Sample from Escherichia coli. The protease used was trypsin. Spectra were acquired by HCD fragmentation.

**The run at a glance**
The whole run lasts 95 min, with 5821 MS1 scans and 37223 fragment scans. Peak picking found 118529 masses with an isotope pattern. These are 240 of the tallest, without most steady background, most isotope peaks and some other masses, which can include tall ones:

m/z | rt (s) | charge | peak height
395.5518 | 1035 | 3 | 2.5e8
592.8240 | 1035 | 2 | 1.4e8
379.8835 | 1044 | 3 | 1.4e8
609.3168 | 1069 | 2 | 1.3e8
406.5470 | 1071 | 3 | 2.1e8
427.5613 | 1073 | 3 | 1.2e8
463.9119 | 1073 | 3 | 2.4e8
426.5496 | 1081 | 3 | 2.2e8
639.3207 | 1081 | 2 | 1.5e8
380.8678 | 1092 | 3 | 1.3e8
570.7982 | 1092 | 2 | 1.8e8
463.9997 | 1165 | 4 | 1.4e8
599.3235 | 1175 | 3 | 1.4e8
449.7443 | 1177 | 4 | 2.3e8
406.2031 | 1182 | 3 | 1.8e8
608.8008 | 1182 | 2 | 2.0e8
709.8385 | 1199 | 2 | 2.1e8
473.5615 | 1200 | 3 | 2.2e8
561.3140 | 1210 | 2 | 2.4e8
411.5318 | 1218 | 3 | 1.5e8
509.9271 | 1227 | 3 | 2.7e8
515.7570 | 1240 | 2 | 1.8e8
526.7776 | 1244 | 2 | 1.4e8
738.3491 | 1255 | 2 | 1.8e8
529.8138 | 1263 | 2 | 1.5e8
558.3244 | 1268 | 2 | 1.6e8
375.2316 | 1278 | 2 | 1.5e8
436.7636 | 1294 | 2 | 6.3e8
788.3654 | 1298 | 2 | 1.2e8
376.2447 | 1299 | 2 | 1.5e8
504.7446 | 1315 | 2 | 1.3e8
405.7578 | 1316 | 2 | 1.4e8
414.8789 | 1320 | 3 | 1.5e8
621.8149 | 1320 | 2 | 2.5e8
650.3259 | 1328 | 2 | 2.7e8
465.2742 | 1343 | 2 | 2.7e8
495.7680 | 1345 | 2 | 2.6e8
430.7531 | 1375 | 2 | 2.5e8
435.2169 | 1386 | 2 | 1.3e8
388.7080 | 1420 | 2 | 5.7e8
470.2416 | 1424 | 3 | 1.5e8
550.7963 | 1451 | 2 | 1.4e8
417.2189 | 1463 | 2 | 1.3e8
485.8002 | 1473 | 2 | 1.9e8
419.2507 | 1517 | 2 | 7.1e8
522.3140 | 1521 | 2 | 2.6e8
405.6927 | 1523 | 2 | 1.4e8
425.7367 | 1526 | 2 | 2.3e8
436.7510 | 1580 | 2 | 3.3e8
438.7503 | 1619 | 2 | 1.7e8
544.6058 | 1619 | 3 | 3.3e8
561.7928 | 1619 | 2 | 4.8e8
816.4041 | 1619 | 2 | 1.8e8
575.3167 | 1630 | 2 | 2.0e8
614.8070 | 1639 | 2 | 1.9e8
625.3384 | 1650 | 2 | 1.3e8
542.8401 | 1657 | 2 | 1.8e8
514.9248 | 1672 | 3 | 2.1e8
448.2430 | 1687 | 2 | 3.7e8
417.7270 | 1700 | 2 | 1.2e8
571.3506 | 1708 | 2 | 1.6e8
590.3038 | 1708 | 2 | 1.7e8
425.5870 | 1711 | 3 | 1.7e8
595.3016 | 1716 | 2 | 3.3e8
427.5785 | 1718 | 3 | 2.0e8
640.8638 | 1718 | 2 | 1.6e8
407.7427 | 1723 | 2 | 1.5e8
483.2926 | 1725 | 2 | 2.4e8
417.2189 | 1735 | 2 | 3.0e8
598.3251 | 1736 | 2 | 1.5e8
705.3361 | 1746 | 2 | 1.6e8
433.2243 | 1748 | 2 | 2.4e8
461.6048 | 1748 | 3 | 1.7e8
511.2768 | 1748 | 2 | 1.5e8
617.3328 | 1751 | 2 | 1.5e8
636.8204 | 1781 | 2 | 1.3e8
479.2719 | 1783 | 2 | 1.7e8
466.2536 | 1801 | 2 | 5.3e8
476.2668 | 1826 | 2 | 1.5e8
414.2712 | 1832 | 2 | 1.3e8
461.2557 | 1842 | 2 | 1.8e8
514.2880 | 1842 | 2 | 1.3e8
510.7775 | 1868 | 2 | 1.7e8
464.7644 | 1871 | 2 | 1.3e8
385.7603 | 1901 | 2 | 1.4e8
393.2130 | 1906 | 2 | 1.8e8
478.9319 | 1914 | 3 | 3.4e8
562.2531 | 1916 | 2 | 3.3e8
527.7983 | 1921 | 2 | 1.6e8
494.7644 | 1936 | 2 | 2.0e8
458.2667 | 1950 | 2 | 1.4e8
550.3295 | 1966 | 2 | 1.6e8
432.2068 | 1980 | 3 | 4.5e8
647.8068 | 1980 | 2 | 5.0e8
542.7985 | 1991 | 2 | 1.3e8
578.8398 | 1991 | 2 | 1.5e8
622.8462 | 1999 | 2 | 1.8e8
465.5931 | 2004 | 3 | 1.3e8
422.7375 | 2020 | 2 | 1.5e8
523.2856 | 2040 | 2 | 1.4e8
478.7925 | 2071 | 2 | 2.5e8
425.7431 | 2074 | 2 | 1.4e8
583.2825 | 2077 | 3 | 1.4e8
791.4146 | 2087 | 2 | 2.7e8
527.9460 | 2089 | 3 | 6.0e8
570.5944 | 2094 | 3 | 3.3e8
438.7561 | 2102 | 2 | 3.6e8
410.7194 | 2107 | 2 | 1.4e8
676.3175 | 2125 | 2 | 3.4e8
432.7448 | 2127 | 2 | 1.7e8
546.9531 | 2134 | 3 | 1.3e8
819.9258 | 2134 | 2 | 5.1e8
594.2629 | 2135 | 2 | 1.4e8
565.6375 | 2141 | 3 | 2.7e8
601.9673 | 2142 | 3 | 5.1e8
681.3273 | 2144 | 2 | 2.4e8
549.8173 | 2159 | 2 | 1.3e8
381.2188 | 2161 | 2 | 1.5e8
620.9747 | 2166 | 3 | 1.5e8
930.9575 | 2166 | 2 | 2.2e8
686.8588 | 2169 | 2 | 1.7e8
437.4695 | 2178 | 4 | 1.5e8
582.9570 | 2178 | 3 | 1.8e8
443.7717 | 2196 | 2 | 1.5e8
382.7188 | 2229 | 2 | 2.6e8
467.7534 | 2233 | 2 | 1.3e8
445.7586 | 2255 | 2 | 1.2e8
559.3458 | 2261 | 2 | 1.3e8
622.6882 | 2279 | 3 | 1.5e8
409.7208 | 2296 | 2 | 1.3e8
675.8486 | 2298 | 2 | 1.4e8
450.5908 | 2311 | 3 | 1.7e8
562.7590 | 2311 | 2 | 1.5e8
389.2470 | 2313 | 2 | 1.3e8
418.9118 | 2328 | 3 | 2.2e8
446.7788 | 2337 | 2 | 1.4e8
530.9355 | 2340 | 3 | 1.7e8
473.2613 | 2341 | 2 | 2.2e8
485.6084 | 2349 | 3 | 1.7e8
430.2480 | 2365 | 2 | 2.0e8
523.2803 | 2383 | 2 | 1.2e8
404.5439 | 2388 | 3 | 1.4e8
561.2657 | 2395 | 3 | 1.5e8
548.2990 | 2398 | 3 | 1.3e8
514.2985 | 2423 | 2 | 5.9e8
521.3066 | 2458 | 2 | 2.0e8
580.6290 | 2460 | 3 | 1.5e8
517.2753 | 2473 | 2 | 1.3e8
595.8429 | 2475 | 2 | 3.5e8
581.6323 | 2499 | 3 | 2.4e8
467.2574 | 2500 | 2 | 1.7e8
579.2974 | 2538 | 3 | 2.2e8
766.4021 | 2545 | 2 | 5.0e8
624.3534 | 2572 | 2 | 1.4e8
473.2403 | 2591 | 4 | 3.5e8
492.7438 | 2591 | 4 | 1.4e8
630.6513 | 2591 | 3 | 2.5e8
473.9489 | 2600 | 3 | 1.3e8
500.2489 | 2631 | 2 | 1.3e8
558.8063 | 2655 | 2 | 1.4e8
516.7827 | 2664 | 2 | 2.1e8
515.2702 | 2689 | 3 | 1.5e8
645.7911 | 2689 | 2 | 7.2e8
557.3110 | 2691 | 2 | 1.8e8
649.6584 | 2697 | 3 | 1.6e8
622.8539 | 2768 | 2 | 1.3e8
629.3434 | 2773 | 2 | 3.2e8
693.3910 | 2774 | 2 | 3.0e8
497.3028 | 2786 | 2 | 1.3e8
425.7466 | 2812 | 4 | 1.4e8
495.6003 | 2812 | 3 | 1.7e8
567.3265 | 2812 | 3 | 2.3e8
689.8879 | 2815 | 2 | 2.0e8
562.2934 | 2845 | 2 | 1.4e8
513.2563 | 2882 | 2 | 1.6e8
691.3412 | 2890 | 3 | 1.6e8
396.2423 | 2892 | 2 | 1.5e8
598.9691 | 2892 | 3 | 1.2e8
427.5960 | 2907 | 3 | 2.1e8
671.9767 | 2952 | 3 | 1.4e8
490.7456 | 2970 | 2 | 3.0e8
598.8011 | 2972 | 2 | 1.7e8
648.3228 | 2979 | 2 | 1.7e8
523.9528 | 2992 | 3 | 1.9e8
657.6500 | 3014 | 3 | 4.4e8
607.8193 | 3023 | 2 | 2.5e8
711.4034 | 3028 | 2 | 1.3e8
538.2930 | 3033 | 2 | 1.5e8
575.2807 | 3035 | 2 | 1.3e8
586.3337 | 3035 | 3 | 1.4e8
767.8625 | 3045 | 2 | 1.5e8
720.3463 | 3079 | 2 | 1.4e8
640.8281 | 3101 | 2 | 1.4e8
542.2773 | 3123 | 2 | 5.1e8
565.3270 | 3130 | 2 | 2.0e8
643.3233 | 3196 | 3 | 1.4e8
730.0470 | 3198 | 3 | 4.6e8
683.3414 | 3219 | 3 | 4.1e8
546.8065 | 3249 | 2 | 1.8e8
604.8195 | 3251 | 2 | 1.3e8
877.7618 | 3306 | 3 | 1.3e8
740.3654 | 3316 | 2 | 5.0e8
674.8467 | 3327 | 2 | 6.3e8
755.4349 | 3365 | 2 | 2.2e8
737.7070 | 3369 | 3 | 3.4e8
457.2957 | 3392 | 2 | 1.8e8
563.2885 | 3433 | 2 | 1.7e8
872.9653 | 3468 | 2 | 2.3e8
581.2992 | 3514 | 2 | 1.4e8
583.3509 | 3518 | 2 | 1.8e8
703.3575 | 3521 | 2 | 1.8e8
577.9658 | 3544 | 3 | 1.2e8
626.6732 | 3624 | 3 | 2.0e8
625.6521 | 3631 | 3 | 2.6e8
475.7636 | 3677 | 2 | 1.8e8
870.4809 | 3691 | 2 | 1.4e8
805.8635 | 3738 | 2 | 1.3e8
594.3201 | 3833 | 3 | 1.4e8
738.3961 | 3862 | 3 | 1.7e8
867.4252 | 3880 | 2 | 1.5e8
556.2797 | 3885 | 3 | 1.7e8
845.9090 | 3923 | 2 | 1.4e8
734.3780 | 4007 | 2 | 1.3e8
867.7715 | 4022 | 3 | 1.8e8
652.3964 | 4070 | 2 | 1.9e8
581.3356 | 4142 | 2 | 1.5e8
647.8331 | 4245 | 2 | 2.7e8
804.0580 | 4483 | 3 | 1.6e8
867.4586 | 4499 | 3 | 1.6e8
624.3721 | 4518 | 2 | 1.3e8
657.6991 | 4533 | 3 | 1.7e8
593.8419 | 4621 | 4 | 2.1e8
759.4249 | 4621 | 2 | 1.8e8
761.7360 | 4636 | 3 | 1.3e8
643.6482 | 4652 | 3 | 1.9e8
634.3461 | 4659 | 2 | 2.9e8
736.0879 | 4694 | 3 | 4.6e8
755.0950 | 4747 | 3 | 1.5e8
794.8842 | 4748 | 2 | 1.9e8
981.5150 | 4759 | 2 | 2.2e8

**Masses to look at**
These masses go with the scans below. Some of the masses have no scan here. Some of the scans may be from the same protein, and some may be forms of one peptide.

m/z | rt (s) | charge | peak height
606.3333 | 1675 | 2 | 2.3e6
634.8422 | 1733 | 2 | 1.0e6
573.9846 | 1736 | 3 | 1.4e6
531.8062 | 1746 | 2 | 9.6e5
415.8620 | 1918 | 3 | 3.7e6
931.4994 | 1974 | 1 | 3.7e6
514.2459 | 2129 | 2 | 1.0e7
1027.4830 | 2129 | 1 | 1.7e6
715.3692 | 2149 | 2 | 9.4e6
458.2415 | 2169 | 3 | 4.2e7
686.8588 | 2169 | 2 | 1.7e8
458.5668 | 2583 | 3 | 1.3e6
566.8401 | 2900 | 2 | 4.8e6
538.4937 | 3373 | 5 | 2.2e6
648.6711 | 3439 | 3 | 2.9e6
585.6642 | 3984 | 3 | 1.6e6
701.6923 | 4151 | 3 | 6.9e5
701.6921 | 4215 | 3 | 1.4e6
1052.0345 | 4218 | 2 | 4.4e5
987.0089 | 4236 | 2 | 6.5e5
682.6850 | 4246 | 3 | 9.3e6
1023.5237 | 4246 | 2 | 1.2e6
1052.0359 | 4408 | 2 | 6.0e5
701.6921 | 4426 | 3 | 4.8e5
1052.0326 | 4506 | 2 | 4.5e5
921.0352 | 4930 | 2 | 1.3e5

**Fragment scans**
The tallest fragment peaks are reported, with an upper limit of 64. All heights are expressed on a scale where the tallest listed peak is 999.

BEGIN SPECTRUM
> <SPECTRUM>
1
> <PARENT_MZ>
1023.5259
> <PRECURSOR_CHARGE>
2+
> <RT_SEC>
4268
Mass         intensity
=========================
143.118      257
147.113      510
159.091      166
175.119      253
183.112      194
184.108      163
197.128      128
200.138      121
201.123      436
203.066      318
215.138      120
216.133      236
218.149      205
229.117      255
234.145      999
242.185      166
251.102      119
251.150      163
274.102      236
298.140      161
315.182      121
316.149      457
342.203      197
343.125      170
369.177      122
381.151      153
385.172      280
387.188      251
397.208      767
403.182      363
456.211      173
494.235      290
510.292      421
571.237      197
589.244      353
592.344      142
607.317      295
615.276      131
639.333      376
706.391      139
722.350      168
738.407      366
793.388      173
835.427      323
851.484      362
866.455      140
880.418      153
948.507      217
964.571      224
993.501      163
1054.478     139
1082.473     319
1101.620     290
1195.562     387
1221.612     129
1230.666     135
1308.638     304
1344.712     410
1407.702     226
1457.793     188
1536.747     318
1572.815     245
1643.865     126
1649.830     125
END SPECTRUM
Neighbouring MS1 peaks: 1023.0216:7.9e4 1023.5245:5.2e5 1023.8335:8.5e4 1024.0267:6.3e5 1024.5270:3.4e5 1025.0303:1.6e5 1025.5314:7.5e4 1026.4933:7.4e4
Fragment matches:
  147.113 y1
  183.112 int(LS-H2O)
  201.123 int(LS)
  203.066 b2
  216.133 y2-H2O
  229.117 int(DL)
  234.145 y2
  251.102 int(YS)
  251.150 int(HL)
  274.102 int(SAD)
  298.140 b3-H2O
  316.149 b3
  342.203 int(IVE)
  381.151 int(NEH)
  385.172 b4-H2O
  387.188 int(DLSA)
  397.208 y3
  403.182 b4
  456.211 b5-H2O
  494.235 int(INEH)
  510.292 y4
  571.237 b6-H2O
  589.244 b6
  607.317 y10-NH3 2+
  639.333 y5
  738.407 y6
  851.484 y7
  964.571 y8
  1054.478 a10
  1082.473 b10
  1101.620 y9
  1195.562 b11
  1230.666 y10
  1308.638 b12
  1344.712 y11
  1407.702 b13
  1457.793 y12
  1536.747 b14
  1572.815 y13
  1643.865 y14
  1649.830 b15
Suggested sequence: SDLSADINEHLIVELYSK
Assignment confidence: 99%
Protein: Small ribosomal subunit protein uS4 (rpsD, P0A7W0)

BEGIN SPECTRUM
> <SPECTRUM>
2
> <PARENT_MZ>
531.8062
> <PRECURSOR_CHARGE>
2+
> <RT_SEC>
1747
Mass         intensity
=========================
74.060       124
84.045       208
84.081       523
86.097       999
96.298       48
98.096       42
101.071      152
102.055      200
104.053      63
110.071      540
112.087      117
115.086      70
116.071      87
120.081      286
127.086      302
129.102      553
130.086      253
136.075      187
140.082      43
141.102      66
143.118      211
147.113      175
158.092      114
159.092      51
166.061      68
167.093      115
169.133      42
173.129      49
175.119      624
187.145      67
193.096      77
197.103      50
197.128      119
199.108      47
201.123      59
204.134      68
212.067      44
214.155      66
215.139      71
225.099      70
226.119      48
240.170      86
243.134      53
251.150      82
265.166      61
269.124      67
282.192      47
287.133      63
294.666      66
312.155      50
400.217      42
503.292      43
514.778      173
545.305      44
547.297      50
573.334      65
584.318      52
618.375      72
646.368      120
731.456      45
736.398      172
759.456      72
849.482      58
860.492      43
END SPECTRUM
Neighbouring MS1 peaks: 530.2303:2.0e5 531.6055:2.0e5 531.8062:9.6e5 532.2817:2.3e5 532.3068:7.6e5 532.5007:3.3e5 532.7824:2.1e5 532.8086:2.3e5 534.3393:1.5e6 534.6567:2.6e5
Fragment matches:
  84.045 immonium E-H2O
  86.097 immonium L/I
  102.055 immonium E
  112.087 immonium R-NH3
  136.075 immonium Y
  158.092 y1-NH3
  175.119 y1
  287.133 y2-NH3
  400.217 y3-NH3
  547.297 b4
  573.334 y5
  618.375 a5
  646.368 b5
  731.456 a6
  736.398 y6
  759.456 b6
  849.482 y7
Suggested sequence: (cam)-RIYGVLER
Assignment confidence: 85%
Protein: Small ribosomal subunit protein uS4 (rpsD, P0A7W0)

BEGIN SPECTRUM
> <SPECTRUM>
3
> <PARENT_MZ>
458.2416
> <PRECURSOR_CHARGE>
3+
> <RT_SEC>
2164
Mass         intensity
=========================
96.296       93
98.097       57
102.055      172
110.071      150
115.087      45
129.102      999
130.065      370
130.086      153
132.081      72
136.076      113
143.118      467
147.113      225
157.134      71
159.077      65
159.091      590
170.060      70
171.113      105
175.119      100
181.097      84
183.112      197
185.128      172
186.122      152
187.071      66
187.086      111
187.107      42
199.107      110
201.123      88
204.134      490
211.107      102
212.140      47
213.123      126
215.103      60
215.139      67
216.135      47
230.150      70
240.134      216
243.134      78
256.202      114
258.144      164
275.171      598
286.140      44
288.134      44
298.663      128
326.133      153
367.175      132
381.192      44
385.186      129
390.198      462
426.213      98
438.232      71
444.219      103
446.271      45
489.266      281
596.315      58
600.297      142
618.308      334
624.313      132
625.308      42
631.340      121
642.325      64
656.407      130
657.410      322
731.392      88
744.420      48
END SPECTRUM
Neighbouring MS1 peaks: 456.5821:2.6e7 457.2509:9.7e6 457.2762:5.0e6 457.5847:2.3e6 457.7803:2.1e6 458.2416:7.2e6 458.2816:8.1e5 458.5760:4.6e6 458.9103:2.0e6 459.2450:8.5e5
Fragment matches:
  102.055 a1
  129.102 y1-H2O
  130.086 y1-NH3
  147.113 y1
  159.077 int(DA-CO)
  159.091 immonium W
  171.113 int(PT-CO)
  181.097 int(PT-H2O)
  186.122 y2-H2O
  187.071 int(DA)
  187.086 y4-NH3 2+
  187.107 y2-NH3
  199.107 int(PT)
  204.134 y2
  215.103 int(VD)
  215.139 int(LE-CO)
  230.150 a2
  240.134 b2-H2O
  243.134 int(LE)
  258.144 b2
  275.171 y3
  286.140 int(VDA)
  288.134 int(TW)
  367.175 int(PTW-H2O)
  385.186 int(PTW)
  390.198 y4
  438.232 b4-H2O
  489.266 y5
  600.297 y6-H2O
  618.308 y6
  624.313 b5-H2O
  642.325 b5
  731.392 y7
Suggested sequence: EKPTWLEVDAGK
Assignment confidence: 99%
Protein: Small ribosomal subunit protein uS4 (rpsD, P0A7W0)

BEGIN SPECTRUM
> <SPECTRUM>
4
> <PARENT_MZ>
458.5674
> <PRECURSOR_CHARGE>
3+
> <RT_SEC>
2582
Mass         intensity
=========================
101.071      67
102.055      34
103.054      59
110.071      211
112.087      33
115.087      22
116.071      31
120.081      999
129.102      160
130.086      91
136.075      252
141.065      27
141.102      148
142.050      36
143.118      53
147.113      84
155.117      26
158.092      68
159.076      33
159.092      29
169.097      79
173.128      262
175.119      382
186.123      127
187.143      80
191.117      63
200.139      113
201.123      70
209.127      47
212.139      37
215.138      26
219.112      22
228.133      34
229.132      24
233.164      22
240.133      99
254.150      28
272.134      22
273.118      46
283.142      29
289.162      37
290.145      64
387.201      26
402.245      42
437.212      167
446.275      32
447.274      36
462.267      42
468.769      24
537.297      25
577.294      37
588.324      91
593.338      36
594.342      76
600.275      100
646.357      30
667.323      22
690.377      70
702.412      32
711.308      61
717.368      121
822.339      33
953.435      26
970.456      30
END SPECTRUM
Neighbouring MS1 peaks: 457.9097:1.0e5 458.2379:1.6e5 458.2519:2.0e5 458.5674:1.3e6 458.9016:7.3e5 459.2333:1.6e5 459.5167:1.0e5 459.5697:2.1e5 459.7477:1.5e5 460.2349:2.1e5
Fragment matches:
  101.071 immonium Q
  102.055 immonium E
  112.087 immonium R-NH3
  120.081 immonium F
  136.075 immonium Y
  158.092 y1-NH3
  175.119 y1
  200.139 int(AK)
  219.112 y3 2+
  272.134 y2-H2O
  273.118 y2-NH3
  290.145 y2
  387.201 b3-NH3
  437.212 y3
  600.275 y4
  646.357 b5
  711.308 y5-NH3
  953.435 y7-NH3
  970.456 y7
Suggested sequence: (cam)-FAKLEQYFDR
Assignment confidence: 55%
Close rivals: FAK(cam)LEQYFDR - 15%
Localization is not certain.
Protein: Ribosome hibernation promoting factor (hpf, P0AFX2), if the peptide is right

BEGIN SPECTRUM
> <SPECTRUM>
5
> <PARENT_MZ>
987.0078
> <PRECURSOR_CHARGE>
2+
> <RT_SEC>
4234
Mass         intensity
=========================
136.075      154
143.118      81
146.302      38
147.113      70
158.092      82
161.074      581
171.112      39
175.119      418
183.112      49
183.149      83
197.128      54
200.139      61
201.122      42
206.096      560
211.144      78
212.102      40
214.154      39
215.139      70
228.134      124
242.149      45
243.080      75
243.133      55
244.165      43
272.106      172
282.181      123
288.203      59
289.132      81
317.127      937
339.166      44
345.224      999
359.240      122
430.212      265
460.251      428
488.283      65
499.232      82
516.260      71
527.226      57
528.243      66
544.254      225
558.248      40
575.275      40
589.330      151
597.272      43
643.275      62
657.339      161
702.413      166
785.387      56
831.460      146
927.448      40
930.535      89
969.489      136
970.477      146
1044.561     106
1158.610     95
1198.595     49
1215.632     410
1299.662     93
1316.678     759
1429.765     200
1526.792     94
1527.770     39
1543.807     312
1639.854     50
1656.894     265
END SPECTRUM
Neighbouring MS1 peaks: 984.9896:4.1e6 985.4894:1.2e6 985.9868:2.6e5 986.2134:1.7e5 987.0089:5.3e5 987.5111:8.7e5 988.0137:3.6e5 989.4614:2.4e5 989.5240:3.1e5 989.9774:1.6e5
Fragment matches:
  158.092 y1-NH3
  161.074 a1
  175.119 y1
  197.128 int(IT-H2O)
  200.139 int(LN-CO)
  214.154 int(QL-CO)
  215.139 int(IT)
  228.134 int(LN)
  242.149 int(QL)
  243.133 int(EI)
  288.203 y2
  289.132 a2
  317.127 b2
  359.240 y3
  430.212 b3
  488.283 y4
  516.260 a4
  527.226 b4-NH3
  544.254 b4
  589.330 y5
  657.339 b5
  702.413 y6
  831.460 y7
  1044.561 y9
  1158.610 y10
  1215.632 y11
  1299.662 y12-NH3
  1316.678 y12
  1429.765 y13
  1526.792 y14-NH3
  1543.807 y14
  1639.854 y15-NH3
  1656.894 y15
Suggested sequence: (cam)-MQLNITGNNVEITEALR
Assignment confidence: 65%
Protein: Ribosome hibernation promoting factor (hpf, P0AFX2), if the peptide is right

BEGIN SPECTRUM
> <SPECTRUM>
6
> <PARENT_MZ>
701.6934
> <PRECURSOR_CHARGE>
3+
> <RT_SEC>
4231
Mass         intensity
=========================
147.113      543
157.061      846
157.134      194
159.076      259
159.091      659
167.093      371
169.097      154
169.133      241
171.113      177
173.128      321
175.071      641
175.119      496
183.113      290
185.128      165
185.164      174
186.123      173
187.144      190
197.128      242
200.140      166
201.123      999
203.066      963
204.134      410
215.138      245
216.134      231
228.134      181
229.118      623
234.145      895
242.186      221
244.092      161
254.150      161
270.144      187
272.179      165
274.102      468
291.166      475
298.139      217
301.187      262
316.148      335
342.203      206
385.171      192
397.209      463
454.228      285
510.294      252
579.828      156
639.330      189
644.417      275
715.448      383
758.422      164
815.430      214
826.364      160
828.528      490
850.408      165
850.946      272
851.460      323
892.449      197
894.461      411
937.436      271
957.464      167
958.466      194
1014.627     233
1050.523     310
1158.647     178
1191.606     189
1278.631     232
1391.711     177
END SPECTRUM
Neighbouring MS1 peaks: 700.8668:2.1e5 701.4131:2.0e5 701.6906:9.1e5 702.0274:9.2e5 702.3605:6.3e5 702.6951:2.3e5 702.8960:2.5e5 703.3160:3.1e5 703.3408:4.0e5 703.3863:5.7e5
Against scan 1, this peptide measures about 57.02 Da heavier. The peaks in common include scan 1's b2, b3, y1, y2, y3, y4 and y5. Moved by the same mass: that scan's y9 to 1158.647.
Fragment matches:
  147.113 y1
  175.071 a2
  203.066 b2
  216.134 y2-H2O
  234.145 y2
  274.102 int(SAD)
  298.139 b3-H2O
  316.148 b3
  342.203 int(IVE)
  385.171 b4-H2O
  397.209 y3
  510.294 y4
  579.828 y9 2+
  639.330 y5
  815.430 y13 2+
  850.946 y14 2+
  894.461 y15 2+
  1158.647 y9
Suggested sequence: SDLSADINEH(cam)LIVELYSK
Assignment confidence: 70%
Protein: Small ribosomal subunit protein uS4 (rpsD, P0A7W0), if the peptide is right

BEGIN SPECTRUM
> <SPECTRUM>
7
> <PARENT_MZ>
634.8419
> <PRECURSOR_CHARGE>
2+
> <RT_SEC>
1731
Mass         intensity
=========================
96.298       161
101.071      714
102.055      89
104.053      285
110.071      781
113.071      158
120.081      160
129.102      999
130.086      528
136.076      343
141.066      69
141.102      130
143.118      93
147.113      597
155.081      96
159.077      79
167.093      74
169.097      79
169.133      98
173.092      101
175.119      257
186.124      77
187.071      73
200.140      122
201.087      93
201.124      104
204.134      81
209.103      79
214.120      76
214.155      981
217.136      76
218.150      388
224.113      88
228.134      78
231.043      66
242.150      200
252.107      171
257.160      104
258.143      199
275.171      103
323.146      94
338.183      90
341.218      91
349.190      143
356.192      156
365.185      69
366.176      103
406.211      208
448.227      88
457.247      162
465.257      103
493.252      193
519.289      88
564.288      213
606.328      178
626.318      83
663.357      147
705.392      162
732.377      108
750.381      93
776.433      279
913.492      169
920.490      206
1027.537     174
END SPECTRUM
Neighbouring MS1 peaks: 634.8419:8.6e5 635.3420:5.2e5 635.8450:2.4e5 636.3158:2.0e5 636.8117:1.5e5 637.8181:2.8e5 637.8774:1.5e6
Fragment matches:
  101.071 a1
  104.053 immonium M
  110.071 immonium H
  129.102 y1-H2O
  130.086 y1-NH3
  147.113 y1
  200.140 y2-H2O
  201.124 y2-NH3
  209.103 int(HA)
  214.155 a2
  218.150 y2
  224.113 int(NH-CO)
  228.134 int(LN)
  242.150 b2
  252.107 int(NH)
  258.143 int(AVS)
  323.146 int(NHA)
  338.183 b3-H2O
  349.190 y3
  356.192 b3
  406.211 y4
  457.247 y9 2+
  465.257 a4
  493.252 b4
  564.288 b5
  606.328 y6
  663.357 b6
  705.392 y7
  732.377 b7-H2O
  750.381 b7
  776.433 y8
  913.492 y9
  920.490 b9
  1027.537 y10
Suggested sequence: (cam)-ALNHAVSLGMAK
Assignment confidence: 75%
Protein: 7-cyano-7-deazaguanine synthase (queC, P77756), if the peptide is right

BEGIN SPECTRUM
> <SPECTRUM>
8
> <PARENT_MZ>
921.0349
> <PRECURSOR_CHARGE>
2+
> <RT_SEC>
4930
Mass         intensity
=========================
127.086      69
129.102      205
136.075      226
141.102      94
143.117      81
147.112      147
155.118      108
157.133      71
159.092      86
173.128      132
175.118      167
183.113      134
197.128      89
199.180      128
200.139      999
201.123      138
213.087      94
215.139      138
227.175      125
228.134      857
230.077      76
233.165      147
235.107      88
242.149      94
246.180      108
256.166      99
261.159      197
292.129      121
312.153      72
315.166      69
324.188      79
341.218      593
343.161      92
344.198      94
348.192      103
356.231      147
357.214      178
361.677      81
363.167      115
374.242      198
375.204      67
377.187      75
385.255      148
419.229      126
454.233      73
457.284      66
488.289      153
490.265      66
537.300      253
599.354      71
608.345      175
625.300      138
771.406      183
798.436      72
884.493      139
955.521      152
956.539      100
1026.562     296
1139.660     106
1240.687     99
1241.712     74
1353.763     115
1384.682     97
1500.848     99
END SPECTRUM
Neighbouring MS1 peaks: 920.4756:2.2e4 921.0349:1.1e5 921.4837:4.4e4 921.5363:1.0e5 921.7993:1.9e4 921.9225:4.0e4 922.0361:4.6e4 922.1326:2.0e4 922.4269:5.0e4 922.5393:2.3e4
Fragment matches:
  129.102 y1-H2O
  136.075 immonium Y
  147.112 y1
  197.128 int(LT-H2O)
  199.180 int(IL-CO)
  200.139 a2
  215.139 int(LT)
  227.175 int(IL)
  228.134 b2
  233.165 int(LF-CO)
  235.107 int(YA)
  246.180 y2
  256.166 int(LAA)
  261.159 int(LF)
  292.129 int(YQ)
  324.188 b3-NH3
  341.218 b3
  348.192 int(AIY)
  356.231 y3-H2O
  357.214 y3-NH3
  363.167 int(AYQ)
  374.242 y3
  419.229 int(AAIY)
  488.289 b4
  537.300 y4
  608.345 y5
  771.406 y6
  884.493 y7
  955.521 y8
  1026.562 y9
  1139.660 y10
  1240.687 y11
  1353.763 y12
  1500.848 y13
Suggested sequence: NILFLTLAAIYAYQVK
Assignment confidence: 99%
Protein: 7-cyano-7-deazaguanine synthase (queC, P77756)

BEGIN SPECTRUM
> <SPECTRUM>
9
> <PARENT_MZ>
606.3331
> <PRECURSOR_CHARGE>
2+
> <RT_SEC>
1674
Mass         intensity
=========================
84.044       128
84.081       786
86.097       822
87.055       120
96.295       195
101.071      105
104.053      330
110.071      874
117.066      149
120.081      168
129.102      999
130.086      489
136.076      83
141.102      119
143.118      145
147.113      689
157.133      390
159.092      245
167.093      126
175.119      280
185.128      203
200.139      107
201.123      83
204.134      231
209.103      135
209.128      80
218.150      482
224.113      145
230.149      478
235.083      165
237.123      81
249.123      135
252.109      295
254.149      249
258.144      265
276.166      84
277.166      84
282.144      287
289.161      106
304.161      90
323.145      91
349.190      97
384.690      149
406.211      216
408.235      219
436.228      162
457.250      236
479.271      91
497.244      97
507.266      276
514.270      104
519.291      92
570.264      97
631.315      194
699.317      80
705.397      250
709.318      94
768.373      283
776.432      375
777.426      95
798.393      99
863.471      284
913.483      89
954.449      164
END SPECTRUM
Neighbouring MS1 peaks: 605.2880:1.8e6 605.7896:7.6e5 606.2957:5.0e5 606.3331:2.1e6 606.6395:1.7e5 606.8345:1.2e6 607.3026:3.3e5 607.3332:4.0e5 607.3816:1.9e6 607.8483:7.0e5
Fragment matches:
  84.081 immonium K-NH3
  86.097 immonium L/I
  87.055 immonium N
  104.053 immonium M
  110.071 immonium H
  129.102 y1-H2O
  130.086 y1-NH3
  147.113 y1
  157.133 a2
  185.128 b2
  200.139 y2-H2O
  201.123 y2-NH3
  209.103 int(HA)
  218.150 y2
  224.113 int(NH-CO)
  252.109 int(NH)
  258.144 int(AVS)
  282.144 b3-NH3
  323.145 int(NHA)
  349.190 y3
  406.211 y4
  408.235 a4
  436.228 b4
  457.250 y9 2+
  479.271 a5
  507.266 b5
  514.270 y10 2+
  519.291 y5
  705.397 y7
  776.432 y8
  863.471 b9
  913.483 y9
Suggested sequence: ALNHAVSLGMAK
Assignment confidence: 99%
Protein: 7-cyano-7-deazaguanine synthase (queC, P77756)

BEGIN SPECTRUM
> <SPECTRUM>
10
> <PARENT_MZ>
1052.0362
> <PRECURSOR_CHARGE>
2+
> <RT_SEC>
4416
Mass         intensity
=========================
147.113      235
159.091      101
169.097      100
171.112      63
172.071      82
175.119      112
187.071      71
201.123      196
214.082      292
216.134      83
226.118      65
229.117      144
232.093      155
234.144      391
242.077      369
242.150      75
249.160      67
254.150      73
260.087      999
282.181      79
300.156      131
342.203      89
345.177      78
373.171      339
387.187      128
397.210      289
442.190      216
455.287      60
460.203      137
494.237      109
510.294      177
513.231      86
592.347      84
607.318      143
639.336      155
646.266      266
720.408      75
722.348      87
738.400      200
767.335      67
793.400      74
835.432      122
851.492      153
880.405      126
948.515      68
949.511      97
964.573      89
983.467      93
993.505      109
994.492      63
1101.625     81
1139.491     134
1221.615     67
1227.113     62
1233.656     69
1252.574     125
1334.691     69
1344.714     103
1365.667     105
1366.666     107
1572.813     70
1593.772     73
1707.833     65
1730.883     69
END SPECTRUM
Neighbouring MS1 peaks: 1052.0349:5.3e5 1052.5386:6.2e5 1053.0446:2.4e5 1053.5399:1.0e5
Relative to scan 1, this peptide measures about 57.02 Da heavier. Recurring here: scan 1's y4, y5, y6, y7, y8, y9, y11 and y13. Moved by the same mass: scan 1's b2 to 260.087, b3 to 373.171, b4 to 460.203, b6 to 646.266, b10 to 1139.491.
Fragment matches:
  147.113 y1
  187.071 int(AD)
  201.123 int(LS)
  216.134 y2-H2O
  229.117 int(DL)
  232.093 a2
  234.144 y2
  242.077 b2-H2O
  260.087 b2
  300.156 int(ADI)
  342.203 int(IVE)
  345.177 a3
  373.171 b3
  387.187 int(DLSA)
  397.210 y3
  442.190 b4-H2O
  455.287 int(LIVE)
  460.203 b4
  494.237 int(INEH)
  510.294 y4
  513.231 b5-H2O
  607.318 y10-NH3 2+
  639.336 y5
  646.266 b6
  720.408 y12-H2O 2+
  738.400 y6
  851.492 y7
  964.573 y8
  1101.625 y9
  1139.491 b10
  1252.574 b11
  1344.714 y11
  1365.667 b12
  1366.666 b12 isotope
  1572.813 y13
  1593.772 b14
  1730.883 y15
Suggested sequence: (cam)-SDLSADINEHLIVELYSK
Assignment confidence: 75%
Protein: Small ribosomal subunit protein uS4 (rpsD, P0A7W0), if the peptide is right

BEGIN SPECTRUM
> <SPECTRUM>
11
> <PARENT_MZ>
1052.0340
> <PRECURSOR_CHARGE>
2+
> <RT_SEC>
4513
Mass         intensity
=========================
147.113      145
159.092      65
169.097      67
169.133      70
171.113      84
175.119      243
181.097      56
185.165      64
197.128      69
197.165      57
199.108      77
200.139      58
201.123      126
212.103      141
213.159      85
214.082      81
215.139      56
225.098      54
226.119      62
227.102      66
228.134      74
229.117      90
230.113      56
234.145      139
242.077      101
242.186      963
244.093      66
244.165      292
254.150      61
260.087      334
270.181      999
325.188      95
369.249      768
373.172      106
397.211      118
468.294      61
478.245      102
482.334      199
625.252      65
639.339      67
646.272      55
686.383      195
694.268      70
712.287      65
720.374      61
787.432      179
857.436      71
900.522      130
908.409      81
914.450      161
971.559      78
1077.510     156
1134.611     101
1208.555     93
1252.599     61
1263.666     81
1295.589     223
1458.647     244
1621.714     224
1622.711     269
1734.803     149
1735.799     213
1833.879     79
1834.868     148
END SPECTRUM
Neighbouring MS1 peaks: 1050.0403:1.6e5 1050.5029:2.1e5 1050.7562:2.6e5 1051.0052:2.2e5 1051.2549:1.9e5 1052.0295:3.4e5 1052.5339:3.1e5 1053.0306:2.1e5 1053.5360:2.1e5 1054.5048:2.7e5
Fragment matches:
  147.113 y1
  234.145 y2
  242.077 b2-H2O
  260.087 b2
  373.172 b3
  397.211 y3
  639.339 y5
  646.272 b6
  857.436 y15-NH3 2+
  1252.599 b11
Suggested sequence: (cam)-SDLSADINEHLIVELYSK
Assignment confidence: 40%
Protein: Small ribosomal subunit protein uS4 (rpsD, P0A7W0), if the peptide is right

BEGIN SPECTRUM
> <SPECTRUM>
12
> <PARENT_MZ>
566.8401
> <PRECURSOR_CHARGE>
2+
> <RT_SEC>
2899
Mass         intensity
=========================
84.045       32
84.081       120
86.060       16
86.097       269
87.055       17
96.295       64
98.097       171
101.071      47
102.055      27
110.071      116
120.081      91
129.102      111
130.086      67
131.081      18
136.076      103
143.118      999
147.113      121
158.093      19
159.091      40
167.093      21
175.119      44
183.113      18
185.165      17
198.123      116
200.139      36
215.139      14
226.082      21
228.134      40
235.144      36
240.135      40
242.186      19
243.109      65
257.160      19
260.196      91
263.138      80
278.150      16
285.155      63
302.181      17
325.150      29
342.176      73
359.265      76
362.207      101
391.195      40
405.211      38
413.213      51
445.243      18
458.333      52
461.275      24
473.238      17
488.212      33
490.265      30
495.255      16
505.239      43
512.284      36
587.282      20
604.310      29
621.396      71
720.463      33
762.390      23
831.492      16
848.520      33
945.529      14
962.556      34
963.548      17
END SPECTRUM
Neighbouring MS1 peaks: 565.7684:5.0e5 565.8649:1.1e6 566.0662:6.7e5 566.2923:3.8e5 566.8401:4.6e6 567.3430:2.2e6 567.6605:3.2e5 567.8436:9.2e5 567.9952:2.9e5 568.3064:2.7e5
Fragment matches:
  84.045 immonium Q-NH3
  84.081 immonium K-NH3
  86.097 immonium L/I
  87.055 immonium N
  101.071 immonium Q
  129.102 y1-H2O
  130.086 y1-NH3
  136.076 immonium Y
  143.118 a1
  147.113 y1
  200.139 int(QV-CO)
  228.134 int(QV)
  235.144 int(VY-CO)
  242.186 y2-H2O
  243.109 int(NQ)
  257.160 a2
  260.196 y2
  263.138 int(VY)
  285.155 b2
  342.176 int(NQV)
  359.265 y3
  362.207 int(VYV)
  391.195 int(QVY)
  413.213 b3
  458.333 y4
  461.275 int(VYVV)
  490.265 int(QVYV)
  495.255 b4-NH3
  505.239 int(NQVY)
  512.284 b4
  621.396 y5
  720.463 y6
  831.492 y7-NH3
  848.520 y7
  962.556 y8
Suggested sequence: (cam)-INQVYVVLK
Assignment confidence: 90%
Protein: Ribosome hibernation promoting factor (hpf, P0AFX2)

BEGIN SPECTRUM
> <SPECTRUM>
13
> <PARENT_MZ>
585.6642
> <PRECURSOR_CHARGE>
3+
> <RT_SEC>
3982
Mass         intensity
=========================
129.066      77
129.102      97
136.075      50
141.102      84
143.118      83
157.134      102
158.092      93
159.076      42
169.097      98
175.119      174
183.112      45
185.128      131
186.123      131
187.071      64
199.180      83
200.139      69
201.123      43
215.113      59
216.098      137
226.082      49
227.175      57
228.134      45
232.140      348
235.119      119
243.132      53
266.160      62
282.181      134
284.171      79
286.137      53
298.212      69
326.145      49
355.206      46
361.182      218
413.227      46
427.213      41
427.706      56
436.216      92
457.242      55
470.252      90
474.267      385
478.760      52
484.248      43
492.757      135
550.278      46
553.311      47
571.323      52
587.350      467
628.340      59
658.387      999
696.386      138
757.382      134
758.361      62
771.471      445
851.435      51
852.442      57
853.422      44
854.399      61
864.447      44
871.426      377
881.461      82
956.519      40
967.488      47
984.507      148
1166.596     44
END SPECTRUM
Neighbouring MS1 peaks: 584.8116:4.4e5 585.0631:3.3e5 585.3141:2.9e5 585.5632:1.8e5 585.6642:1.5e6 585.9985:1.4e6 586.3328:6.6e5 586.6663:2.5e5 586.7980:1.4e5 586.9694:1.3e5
Fragment matches:
  141.102 b2-H2O 2+
  143.118 a1
  157.134 int(LA-CO)
  158.092 y1-NH3
  159.076 int(TG)
  175.119 y1
  185.128 int(LA)
  186.123 int(KG)
  187.071 int(GE)
  199.180 int(LL-CO)
  200.139 int(NL-CO)
  215.113 y2-NH3
  216.098 int(NT)
  227.175 int(LL)
  228.134 int(NL)
  232.140 y2
  243.132 int(LE)
  282.181 b2-NH3
  298.212 int(LLA)
  361.182 y3
  427.213 b8-H2O 2+
  427.706 b8-NH3 2+
  436.216 b8 2+
  457.242 y4-NH3
  474.267 y4
  484.248 b9-NH3 2+
  492.757 b9 2+
  553.311 b5-H2O
  571.323 b5
  587.350 y5
  628.340 b6
  658.387 y6
  757.382 b7
  771.471 y7
  853.422 b8-H2O
  854.399 b8-NH3
  871.426 b8
  956.519 a9
  967.488 b9-NH3
  984.507 b9
Suggested sequence: (cam)-LKGNTGENLLALLEGR
Assignment confidence: 55%
Close rivals: LK(cam)GNTGENLLALLEGR - 10%
Localization is not certain.
Protein: Small ribosomal subunit protein uS4 (rpsD, P0A7W0), if the peptide is right

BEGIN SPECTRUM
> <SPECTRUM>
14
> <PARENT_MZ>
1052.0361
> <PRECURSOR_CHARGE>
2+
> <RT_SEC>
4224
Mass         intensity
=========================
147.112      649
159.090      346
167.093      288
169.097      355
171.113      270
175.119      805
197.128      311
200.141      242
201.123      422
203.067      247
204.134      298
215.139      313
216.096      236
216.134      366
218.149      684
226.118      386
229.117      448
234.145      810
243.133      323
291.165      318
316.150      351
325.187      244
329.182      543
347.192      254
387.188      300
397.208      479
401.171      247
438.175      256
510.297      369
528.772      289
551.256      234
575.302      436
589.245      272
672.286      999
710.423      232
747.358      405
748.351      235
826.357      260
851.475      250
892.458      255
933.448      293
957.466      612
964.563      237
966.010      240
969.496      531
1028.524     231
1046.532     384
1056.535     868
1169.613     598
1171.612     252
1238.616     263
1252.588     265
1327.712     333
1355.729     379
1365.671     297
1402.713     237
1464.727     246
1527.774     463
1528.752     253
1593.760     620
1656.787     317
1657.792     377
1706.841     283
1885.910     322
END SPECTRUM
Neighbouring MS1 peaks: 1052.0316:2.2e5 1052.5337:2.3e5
Compared with scan 1, this peptide measures about 57.02 Da heavier. The peaks in common include scan 1's b3, b6, y1, y2, y3, y4, y7 and y8. Shifted by that mass: that scan's b11 to 1252.588, b12 to 1365.671, b13 to 1464.727, b14 to 1593.760, b15 to 1706.841.
Fragment matches:
  147.112 y1
  203.067 b2
  216.134 y2-H2O
  234.145 y2
  316.150 b3
  387.188 int(DLSA)
  397.208 y3
  438.175 int(NEH(cam))
  510.297 y4
  551.256 int(INEH(cam))
  589.245 b6
  851.475 y7
  964.563 y8
  1252.588 b11
  1365.671 b12
  1464.727 b13
  1593.760 b14
  1706.841 b15
Suggested sequence: SDLSADINEH(cam)LIVELYSK
Assignment confidence: 65%
Close rivals: SDLSADINE(cam)HLIVELYSK - 10%
Localization is not certain.
Protein: Small ribosomal subunit protein uS4 (rpsD, P0A7W0), if the peptide is right

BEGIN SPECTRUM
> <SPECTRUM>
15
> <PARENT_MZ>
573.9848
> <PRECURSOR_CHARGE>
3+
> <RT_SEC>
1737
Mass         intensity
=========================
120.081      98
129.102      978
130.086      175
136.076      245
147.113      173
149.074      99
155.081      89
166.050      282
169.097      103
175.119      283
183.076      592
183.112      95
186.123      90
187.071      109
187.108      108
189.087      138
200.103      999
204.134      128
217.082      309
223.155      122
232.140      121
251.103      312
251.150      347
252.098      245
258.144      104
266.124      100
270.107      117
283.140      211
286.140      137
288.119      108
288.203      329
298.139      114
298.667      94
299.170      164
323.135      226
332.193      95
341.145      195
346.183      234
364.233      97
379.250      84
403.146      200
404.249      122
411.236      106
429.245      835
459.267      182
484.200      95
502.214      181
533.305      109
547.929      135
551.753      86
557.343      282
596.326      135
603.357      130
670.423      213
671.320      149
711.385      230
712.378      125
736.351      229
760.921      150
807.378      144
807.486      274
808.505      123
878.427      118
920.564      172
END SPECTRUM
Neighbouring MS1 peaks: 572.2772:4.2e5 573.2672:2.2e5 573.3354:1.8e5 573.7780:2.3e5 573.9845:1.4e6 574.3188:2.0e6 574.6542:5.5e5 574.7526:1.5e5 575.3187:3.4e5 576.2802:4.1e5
Fragment matches:
  129.102 y1-H2O
  130.086 y1-NH3
  147.113 y1
  183.076 b2-NH3
  200.103 b2
  258.144 y2-NH3
  270.107 int(SEA-H2O)
  283.140 int(PGQ)
  286.140 int(ADV)
  288.119 int(SEA)
  299.170 b3
  332.193 y3
  364.233 int(IHL)
  403.146 int(SEAD)
  404.249 y7 2+
  411.236 y4-H2O
  429.245 y4
  557.343 y5
  603.357 y11 2+
  670.423 y6
  711.385 y13 2+
  760.921 y14 2+
  807.486 y7
  920.564 y8
Suggested sequence: AQVSEADVIHLKPGQK
Assignment confidence: 99%
Protein: Macrolide export protein MacA (macA, P64176)

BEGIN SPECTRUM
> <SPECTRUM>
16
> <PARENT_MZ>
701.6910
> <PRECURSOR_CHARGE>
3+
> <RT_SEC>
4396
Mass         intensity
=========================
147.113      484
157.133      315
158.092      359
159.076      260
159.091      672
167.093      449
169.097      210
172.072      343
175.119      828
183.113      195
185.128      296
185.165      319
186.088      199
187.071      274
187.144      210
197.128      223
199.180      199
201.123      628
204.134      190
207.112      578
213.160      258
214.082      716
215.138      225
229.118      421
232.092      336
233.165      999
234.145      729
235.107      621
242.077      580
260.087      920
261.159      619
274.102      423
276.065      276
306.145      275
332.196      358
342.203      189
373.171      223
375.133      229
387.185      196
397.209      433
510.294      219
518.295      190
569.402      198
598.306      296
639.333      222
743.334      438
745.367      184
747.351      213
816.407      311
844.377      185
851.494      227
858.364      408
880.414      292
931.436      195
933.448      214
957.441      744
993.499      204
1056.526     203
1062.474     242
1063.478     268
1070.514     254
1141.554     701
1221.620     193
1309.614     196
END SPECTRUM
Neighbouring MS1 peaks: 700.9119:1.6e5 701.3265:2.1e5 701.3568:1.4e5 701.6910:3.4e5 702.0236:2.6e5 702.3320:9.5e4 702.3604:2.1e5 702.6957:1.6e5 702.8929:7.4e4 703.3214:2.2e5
Fragment matches:
  147.113 y1
  232.092 a2
  234.145 y2
  242.077 b2-H2O
  260.087 b2
  373.171 b3
  397.209 y3
  510.294 y4
  639.333 y5
  851.494 y7
Suggested sequence: (cam)-SDLSADINEHLIVELYSK
Assignment confidence: 40%
Protein: Small ribosomal subunit protein uS4 (rpsD, P0A7W0), if the peptide is right

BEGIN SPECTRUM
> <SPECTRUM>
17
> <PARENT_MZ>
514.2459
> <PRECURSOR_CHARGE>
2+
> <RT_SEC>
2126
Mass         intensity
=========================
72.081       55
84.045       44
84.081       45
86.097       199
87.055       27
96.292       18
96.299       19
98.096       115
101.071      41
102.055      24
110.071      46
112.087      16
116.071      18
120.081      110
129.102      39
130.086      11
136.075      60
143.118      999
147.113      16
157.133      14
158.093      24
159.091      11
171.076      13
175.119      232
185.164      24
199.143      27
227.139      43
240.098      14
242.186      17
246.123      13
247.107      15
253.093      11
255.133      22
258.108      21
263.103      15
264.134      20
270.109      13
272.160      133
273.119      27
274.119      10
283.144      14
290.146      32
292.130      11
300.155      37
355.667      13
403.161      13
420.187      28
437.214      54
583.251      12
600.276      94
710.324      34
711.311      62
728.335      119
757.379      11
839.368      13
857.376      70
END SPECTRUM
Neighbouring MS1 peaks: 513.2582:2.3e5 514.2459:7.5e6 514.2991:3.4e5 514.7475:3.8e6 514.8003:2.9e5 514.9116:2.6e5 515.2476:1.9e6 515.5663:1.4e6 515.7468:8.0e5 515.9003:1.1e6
Fragment matches:
  84.045 immonium E-H2O
  86.097 immonium L/I
  101.071 immonium Q
  102.055 immonium E
  112.087 immonium R-NH3
  120.081 immonium F
  136.075 immonium Y
  143.118 a1
  158.093 y1-NH3
  175.119 y1
  240.098 int(EQ-H2O)
  258.108 int(EQ)
  263.103 int(FD)
  272.160 a2
  273.119 y2-NH3
  290.146 y2
  292.130 y4-NH3 2+
  300.155 b2
  355.667 y5-H2O 2+
  420.187 y3-NH3
  437.214 y3
  583.251 y4-NH3
  600.276 y4
  710.324 y5-H2O
  711.311 y5-NH3
  728.335 y5
  839.368 y6-H2O
  857.376 y6
Suggested sequence: (cam)-LEQYFDR
Assignment confidence: 90%
Protein: Ribosome hibernation promoting factor (hpf, P0AFX2)

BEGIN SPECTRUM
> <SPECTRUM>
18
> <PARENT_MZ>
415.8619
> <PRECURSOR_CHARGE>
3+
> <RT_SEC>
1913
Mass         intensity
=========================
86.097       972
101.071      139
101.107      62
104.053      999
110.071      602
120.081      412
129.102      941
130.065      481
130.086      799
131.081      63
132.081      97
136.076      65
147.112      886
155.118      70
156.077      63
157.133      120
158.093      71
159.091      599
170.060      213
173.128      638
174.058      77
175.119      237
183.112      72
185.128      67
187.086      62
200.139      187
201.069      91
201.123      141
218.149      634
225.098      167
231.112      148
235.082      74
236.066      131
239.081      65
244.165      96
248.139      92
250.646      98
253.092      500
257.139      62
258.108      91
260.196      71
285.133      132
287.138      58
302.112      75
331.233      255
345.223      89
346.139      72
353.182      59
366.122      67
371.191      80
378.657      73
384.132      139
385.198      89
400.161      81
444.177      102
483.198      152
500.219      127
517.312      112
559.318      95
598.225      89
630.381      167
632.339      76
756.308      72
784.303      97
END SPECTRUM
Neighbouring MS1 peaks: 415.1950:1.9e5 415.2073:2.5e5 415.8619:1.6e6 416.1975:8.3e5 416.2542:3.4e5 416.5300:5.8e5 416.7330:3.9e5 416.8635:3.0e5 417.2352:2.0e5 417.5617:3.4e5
Fragment matches:
  86.097 immonium L/I
  101.107 immonium K
  104.053 immonium M
  110.071 immonium H
  129.102 y1-H2O
  130.086 y1-NH3
  147.112 y1
  157.133 int(LA-CO)
  159.091 immonium W
  185.128 int(LA)
  200.139 y2-H2O
  201.123 y2-NH3
  218.149 y2
  225.098 int(DH-CO)
  250.646 y4-NH3 2+
  253.092 int(DH)
  302.112 int(DW)
  331.233 y3
  366.122 b3-H2O
  384.132 b3
  483.198 b4
  517.312 y4
  632.339 y5
Suggested sequence: MDHVMDWLAK
Assignment confidence: 75%

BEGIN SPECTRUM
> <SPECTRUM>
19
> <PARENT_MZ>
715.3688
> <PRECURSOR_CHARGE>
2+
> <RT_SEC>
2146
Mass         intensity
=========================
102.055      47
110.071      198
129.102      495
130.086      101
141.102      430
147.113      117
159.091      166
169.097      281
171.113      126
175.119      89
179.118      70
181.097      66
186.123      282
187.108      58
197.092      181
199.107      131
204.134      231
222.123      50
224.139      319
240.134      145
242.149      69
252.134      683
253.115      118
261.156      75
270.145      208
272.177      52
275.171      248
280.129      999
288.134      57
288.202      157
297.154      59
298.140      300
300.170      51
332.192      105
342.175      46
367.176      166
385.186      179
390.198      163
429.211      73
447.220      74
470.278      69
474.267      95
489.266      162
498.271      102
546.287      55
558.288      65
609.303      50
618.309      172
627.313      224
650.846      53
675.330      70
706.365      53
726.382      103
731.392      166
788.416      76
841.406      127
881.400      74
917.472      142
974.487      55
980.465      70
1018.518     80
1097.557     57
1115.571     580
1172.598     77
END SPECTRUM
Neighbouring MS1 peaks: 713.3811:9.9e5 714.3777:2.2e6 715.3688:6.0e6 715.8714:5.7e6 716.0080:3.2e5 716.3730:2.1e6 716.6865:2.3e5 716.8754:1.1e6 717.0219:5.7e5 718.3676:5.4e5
Fragment matches:
  102.055 immonium E
  129.102 y1-H2O
  130.086 y1-NH3
  147.113 y1
  159.091 immonium W
  186.123 y2-H2O
  187.108 y2-NH3
  204.134 y2
  275.171 y3
  297.154 b2-H2O
  298.140 b2-NH3
  367.176 int(PTW-H2O)
  385.186 int(PTW)
  390.198 y4
  429.211 int(WLE)
  489.266 y5
  498.271 int(PTWL)
  558.288 y10 2+
  618.309 y6
  627.313 int(PTWLE)
  706.365 prec-H2O 2+
  726.382 int(PTWLEV)
  731.392 y7
  917.472 y8
  1018.518 y9
  1097.557 y10-H2O
  1115.571 y10
Suggested sequence: (cam)-EKPTWLEVDAGK
Assignment confidence: 45%
Close rivals: EK(cam)PTWLEVDAGK - 30%
Localization is not certain.
Protein: Small ribosomal subunit protein uS4 (rpsD, P0A7W0), if the peptide is right

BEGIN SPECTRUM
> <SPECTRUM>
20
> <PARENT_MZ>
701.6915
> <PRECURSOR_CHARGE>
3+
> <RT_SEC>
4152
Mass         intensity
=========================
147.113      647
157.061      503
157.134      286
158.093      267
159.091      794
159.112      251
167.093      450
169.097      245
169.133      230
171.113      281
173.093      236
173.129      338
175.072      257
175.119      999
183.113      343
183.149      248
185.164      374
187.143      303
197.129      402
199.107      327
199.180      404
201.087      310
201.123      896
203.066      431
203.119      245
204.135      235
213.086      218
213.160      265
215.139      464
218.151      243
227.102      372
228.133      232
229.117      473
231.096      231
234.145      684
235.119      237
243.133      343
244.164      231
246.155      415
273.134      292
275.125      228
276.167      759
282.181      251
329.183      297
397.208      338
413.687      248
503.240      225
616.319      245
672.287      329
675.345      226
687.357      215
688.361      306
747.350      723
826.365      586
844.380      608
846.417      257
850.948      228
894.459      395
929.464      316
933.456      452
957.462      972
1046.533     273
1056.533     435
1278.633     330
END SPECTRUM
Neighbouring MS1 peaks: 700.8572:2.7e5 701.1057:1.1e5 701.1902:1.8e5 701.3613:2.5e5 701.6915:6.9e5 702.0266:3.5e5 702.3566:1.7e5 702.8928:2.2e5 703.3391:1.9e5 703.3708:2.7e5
Fragment matches:
  147.113 y1
  175.072 a2
  199.107 y3 2+
  203.066 b2
  234.145 y2
  397.208 y3
  850.948 y14 2+
  894.459 y15 2+
Suggested sequence: SDLSADINEH(cam)LIVELYSK
Assignment confidence: 30%
Protein: Small ribosomal subunit protein uS4 (rpsD, P0A7W0), if the peptide is right

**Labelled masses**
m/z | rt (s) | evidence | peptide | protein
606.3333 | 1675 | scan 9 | ALNHAVSLGMAK | queC
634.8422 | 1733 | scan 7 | (cam)-ALNHAVSLGMAK (uncertain) | queC, if the peptide is right
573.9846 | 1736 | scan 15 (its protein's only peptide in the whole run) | AQVSEADVIHLKPGQK | macA (rests on one peptide)
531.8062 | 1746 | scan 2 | (cam)-RIYGVLER | rpsD
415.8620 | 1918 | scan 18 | MDHVMDWLAK (uncertain) | -
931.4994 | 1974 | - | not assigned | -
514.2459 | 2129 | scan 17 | (cam)-LEQYFDR | hpf
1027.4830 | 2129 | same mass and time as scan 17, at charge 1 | (cam)-LEQYFDR | hpf
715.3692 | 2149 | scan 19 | (cam)-EKPTWLEVDAGK (only a guess) | rpsD, if the peptide is right
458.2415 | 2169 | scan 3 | EKPTWLEVDAGK | rpsD
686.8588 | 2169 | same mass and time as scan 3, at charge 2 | EKPTWLEVDAGK | rpsD
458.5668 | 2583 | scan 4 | (cam)-FAKLEQYFDR (uncertain) | hpf, if the peptide is right
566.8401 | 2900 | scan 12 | (cam)-INQVYVVLK | hpf
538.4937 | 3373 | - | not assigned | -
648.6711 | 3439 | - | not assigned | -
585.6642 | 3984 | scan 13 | (cam)-LKGNTGENLLALLEGR (uncertain) | rpsD, if the peptide is right
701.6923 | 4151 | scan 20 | SDLSADINEH(cam)LIVELYSK (only a guess) | rpsD, if the peptide is right
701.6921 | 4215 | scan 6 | SDLSADINEH(cam)LIVELYSK (uncertain) | rpsD, if the peptide is right
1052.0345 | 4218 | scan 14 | SDLSADINEH(cam)LIVELYSK (uncertain) | rpsD, if the peptide is right
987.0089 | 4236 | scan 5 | (cam)-MQLNITGNNVEITEALR (uncertain) | hpf, if the peptide is right
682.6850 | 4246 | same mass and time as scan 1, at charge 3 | SDLSADINEHLIVELYSK | rpsD
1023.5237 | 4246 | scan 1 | SDLSADINEHLIVELYSK | rpsD
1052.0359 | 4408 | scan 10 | (cam)-SDLSADINEHLIVELYSK (uncertain) | rpsD, if the peptide is right
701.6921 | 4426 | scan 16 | (cam)-SDLSADINEHLIVELYSK (only a guess) | rpsD, if the peptide is right
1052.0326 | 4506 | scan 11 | (cam)-SDLSADINEHLIVELYSK (only a guess) | rpsD, if the peptide is right
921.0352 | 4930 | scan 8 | NILFLTLAAIYAYQVK | queC

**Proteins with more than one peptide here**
- Scans 1, 2 and 3: 3 peptides of Small ribosomal subunit protein uS4 (rpsD, P0A7W0). These scans cover residues 63-70, 166-177 and 189-206 of its 206 residues. Scans 6, 10, 11, 13, 14, 16, 19 and 20 may belong here too.
- Scans 8 and 9: 2 peptides of 7-cyano-7-deazaguanine synthase (queC, P77756). These scans cover residues 100-115 and 141-152 of its 231 residues. Scan 7 may belong here too.
- Scans 12 and 17: 2 peptides of Ribosome hibernation promoting factor (hpf, P0AFX2). These scans cover residues 27-42 of its 95 residues. Scans 4 and 5 may belong here too.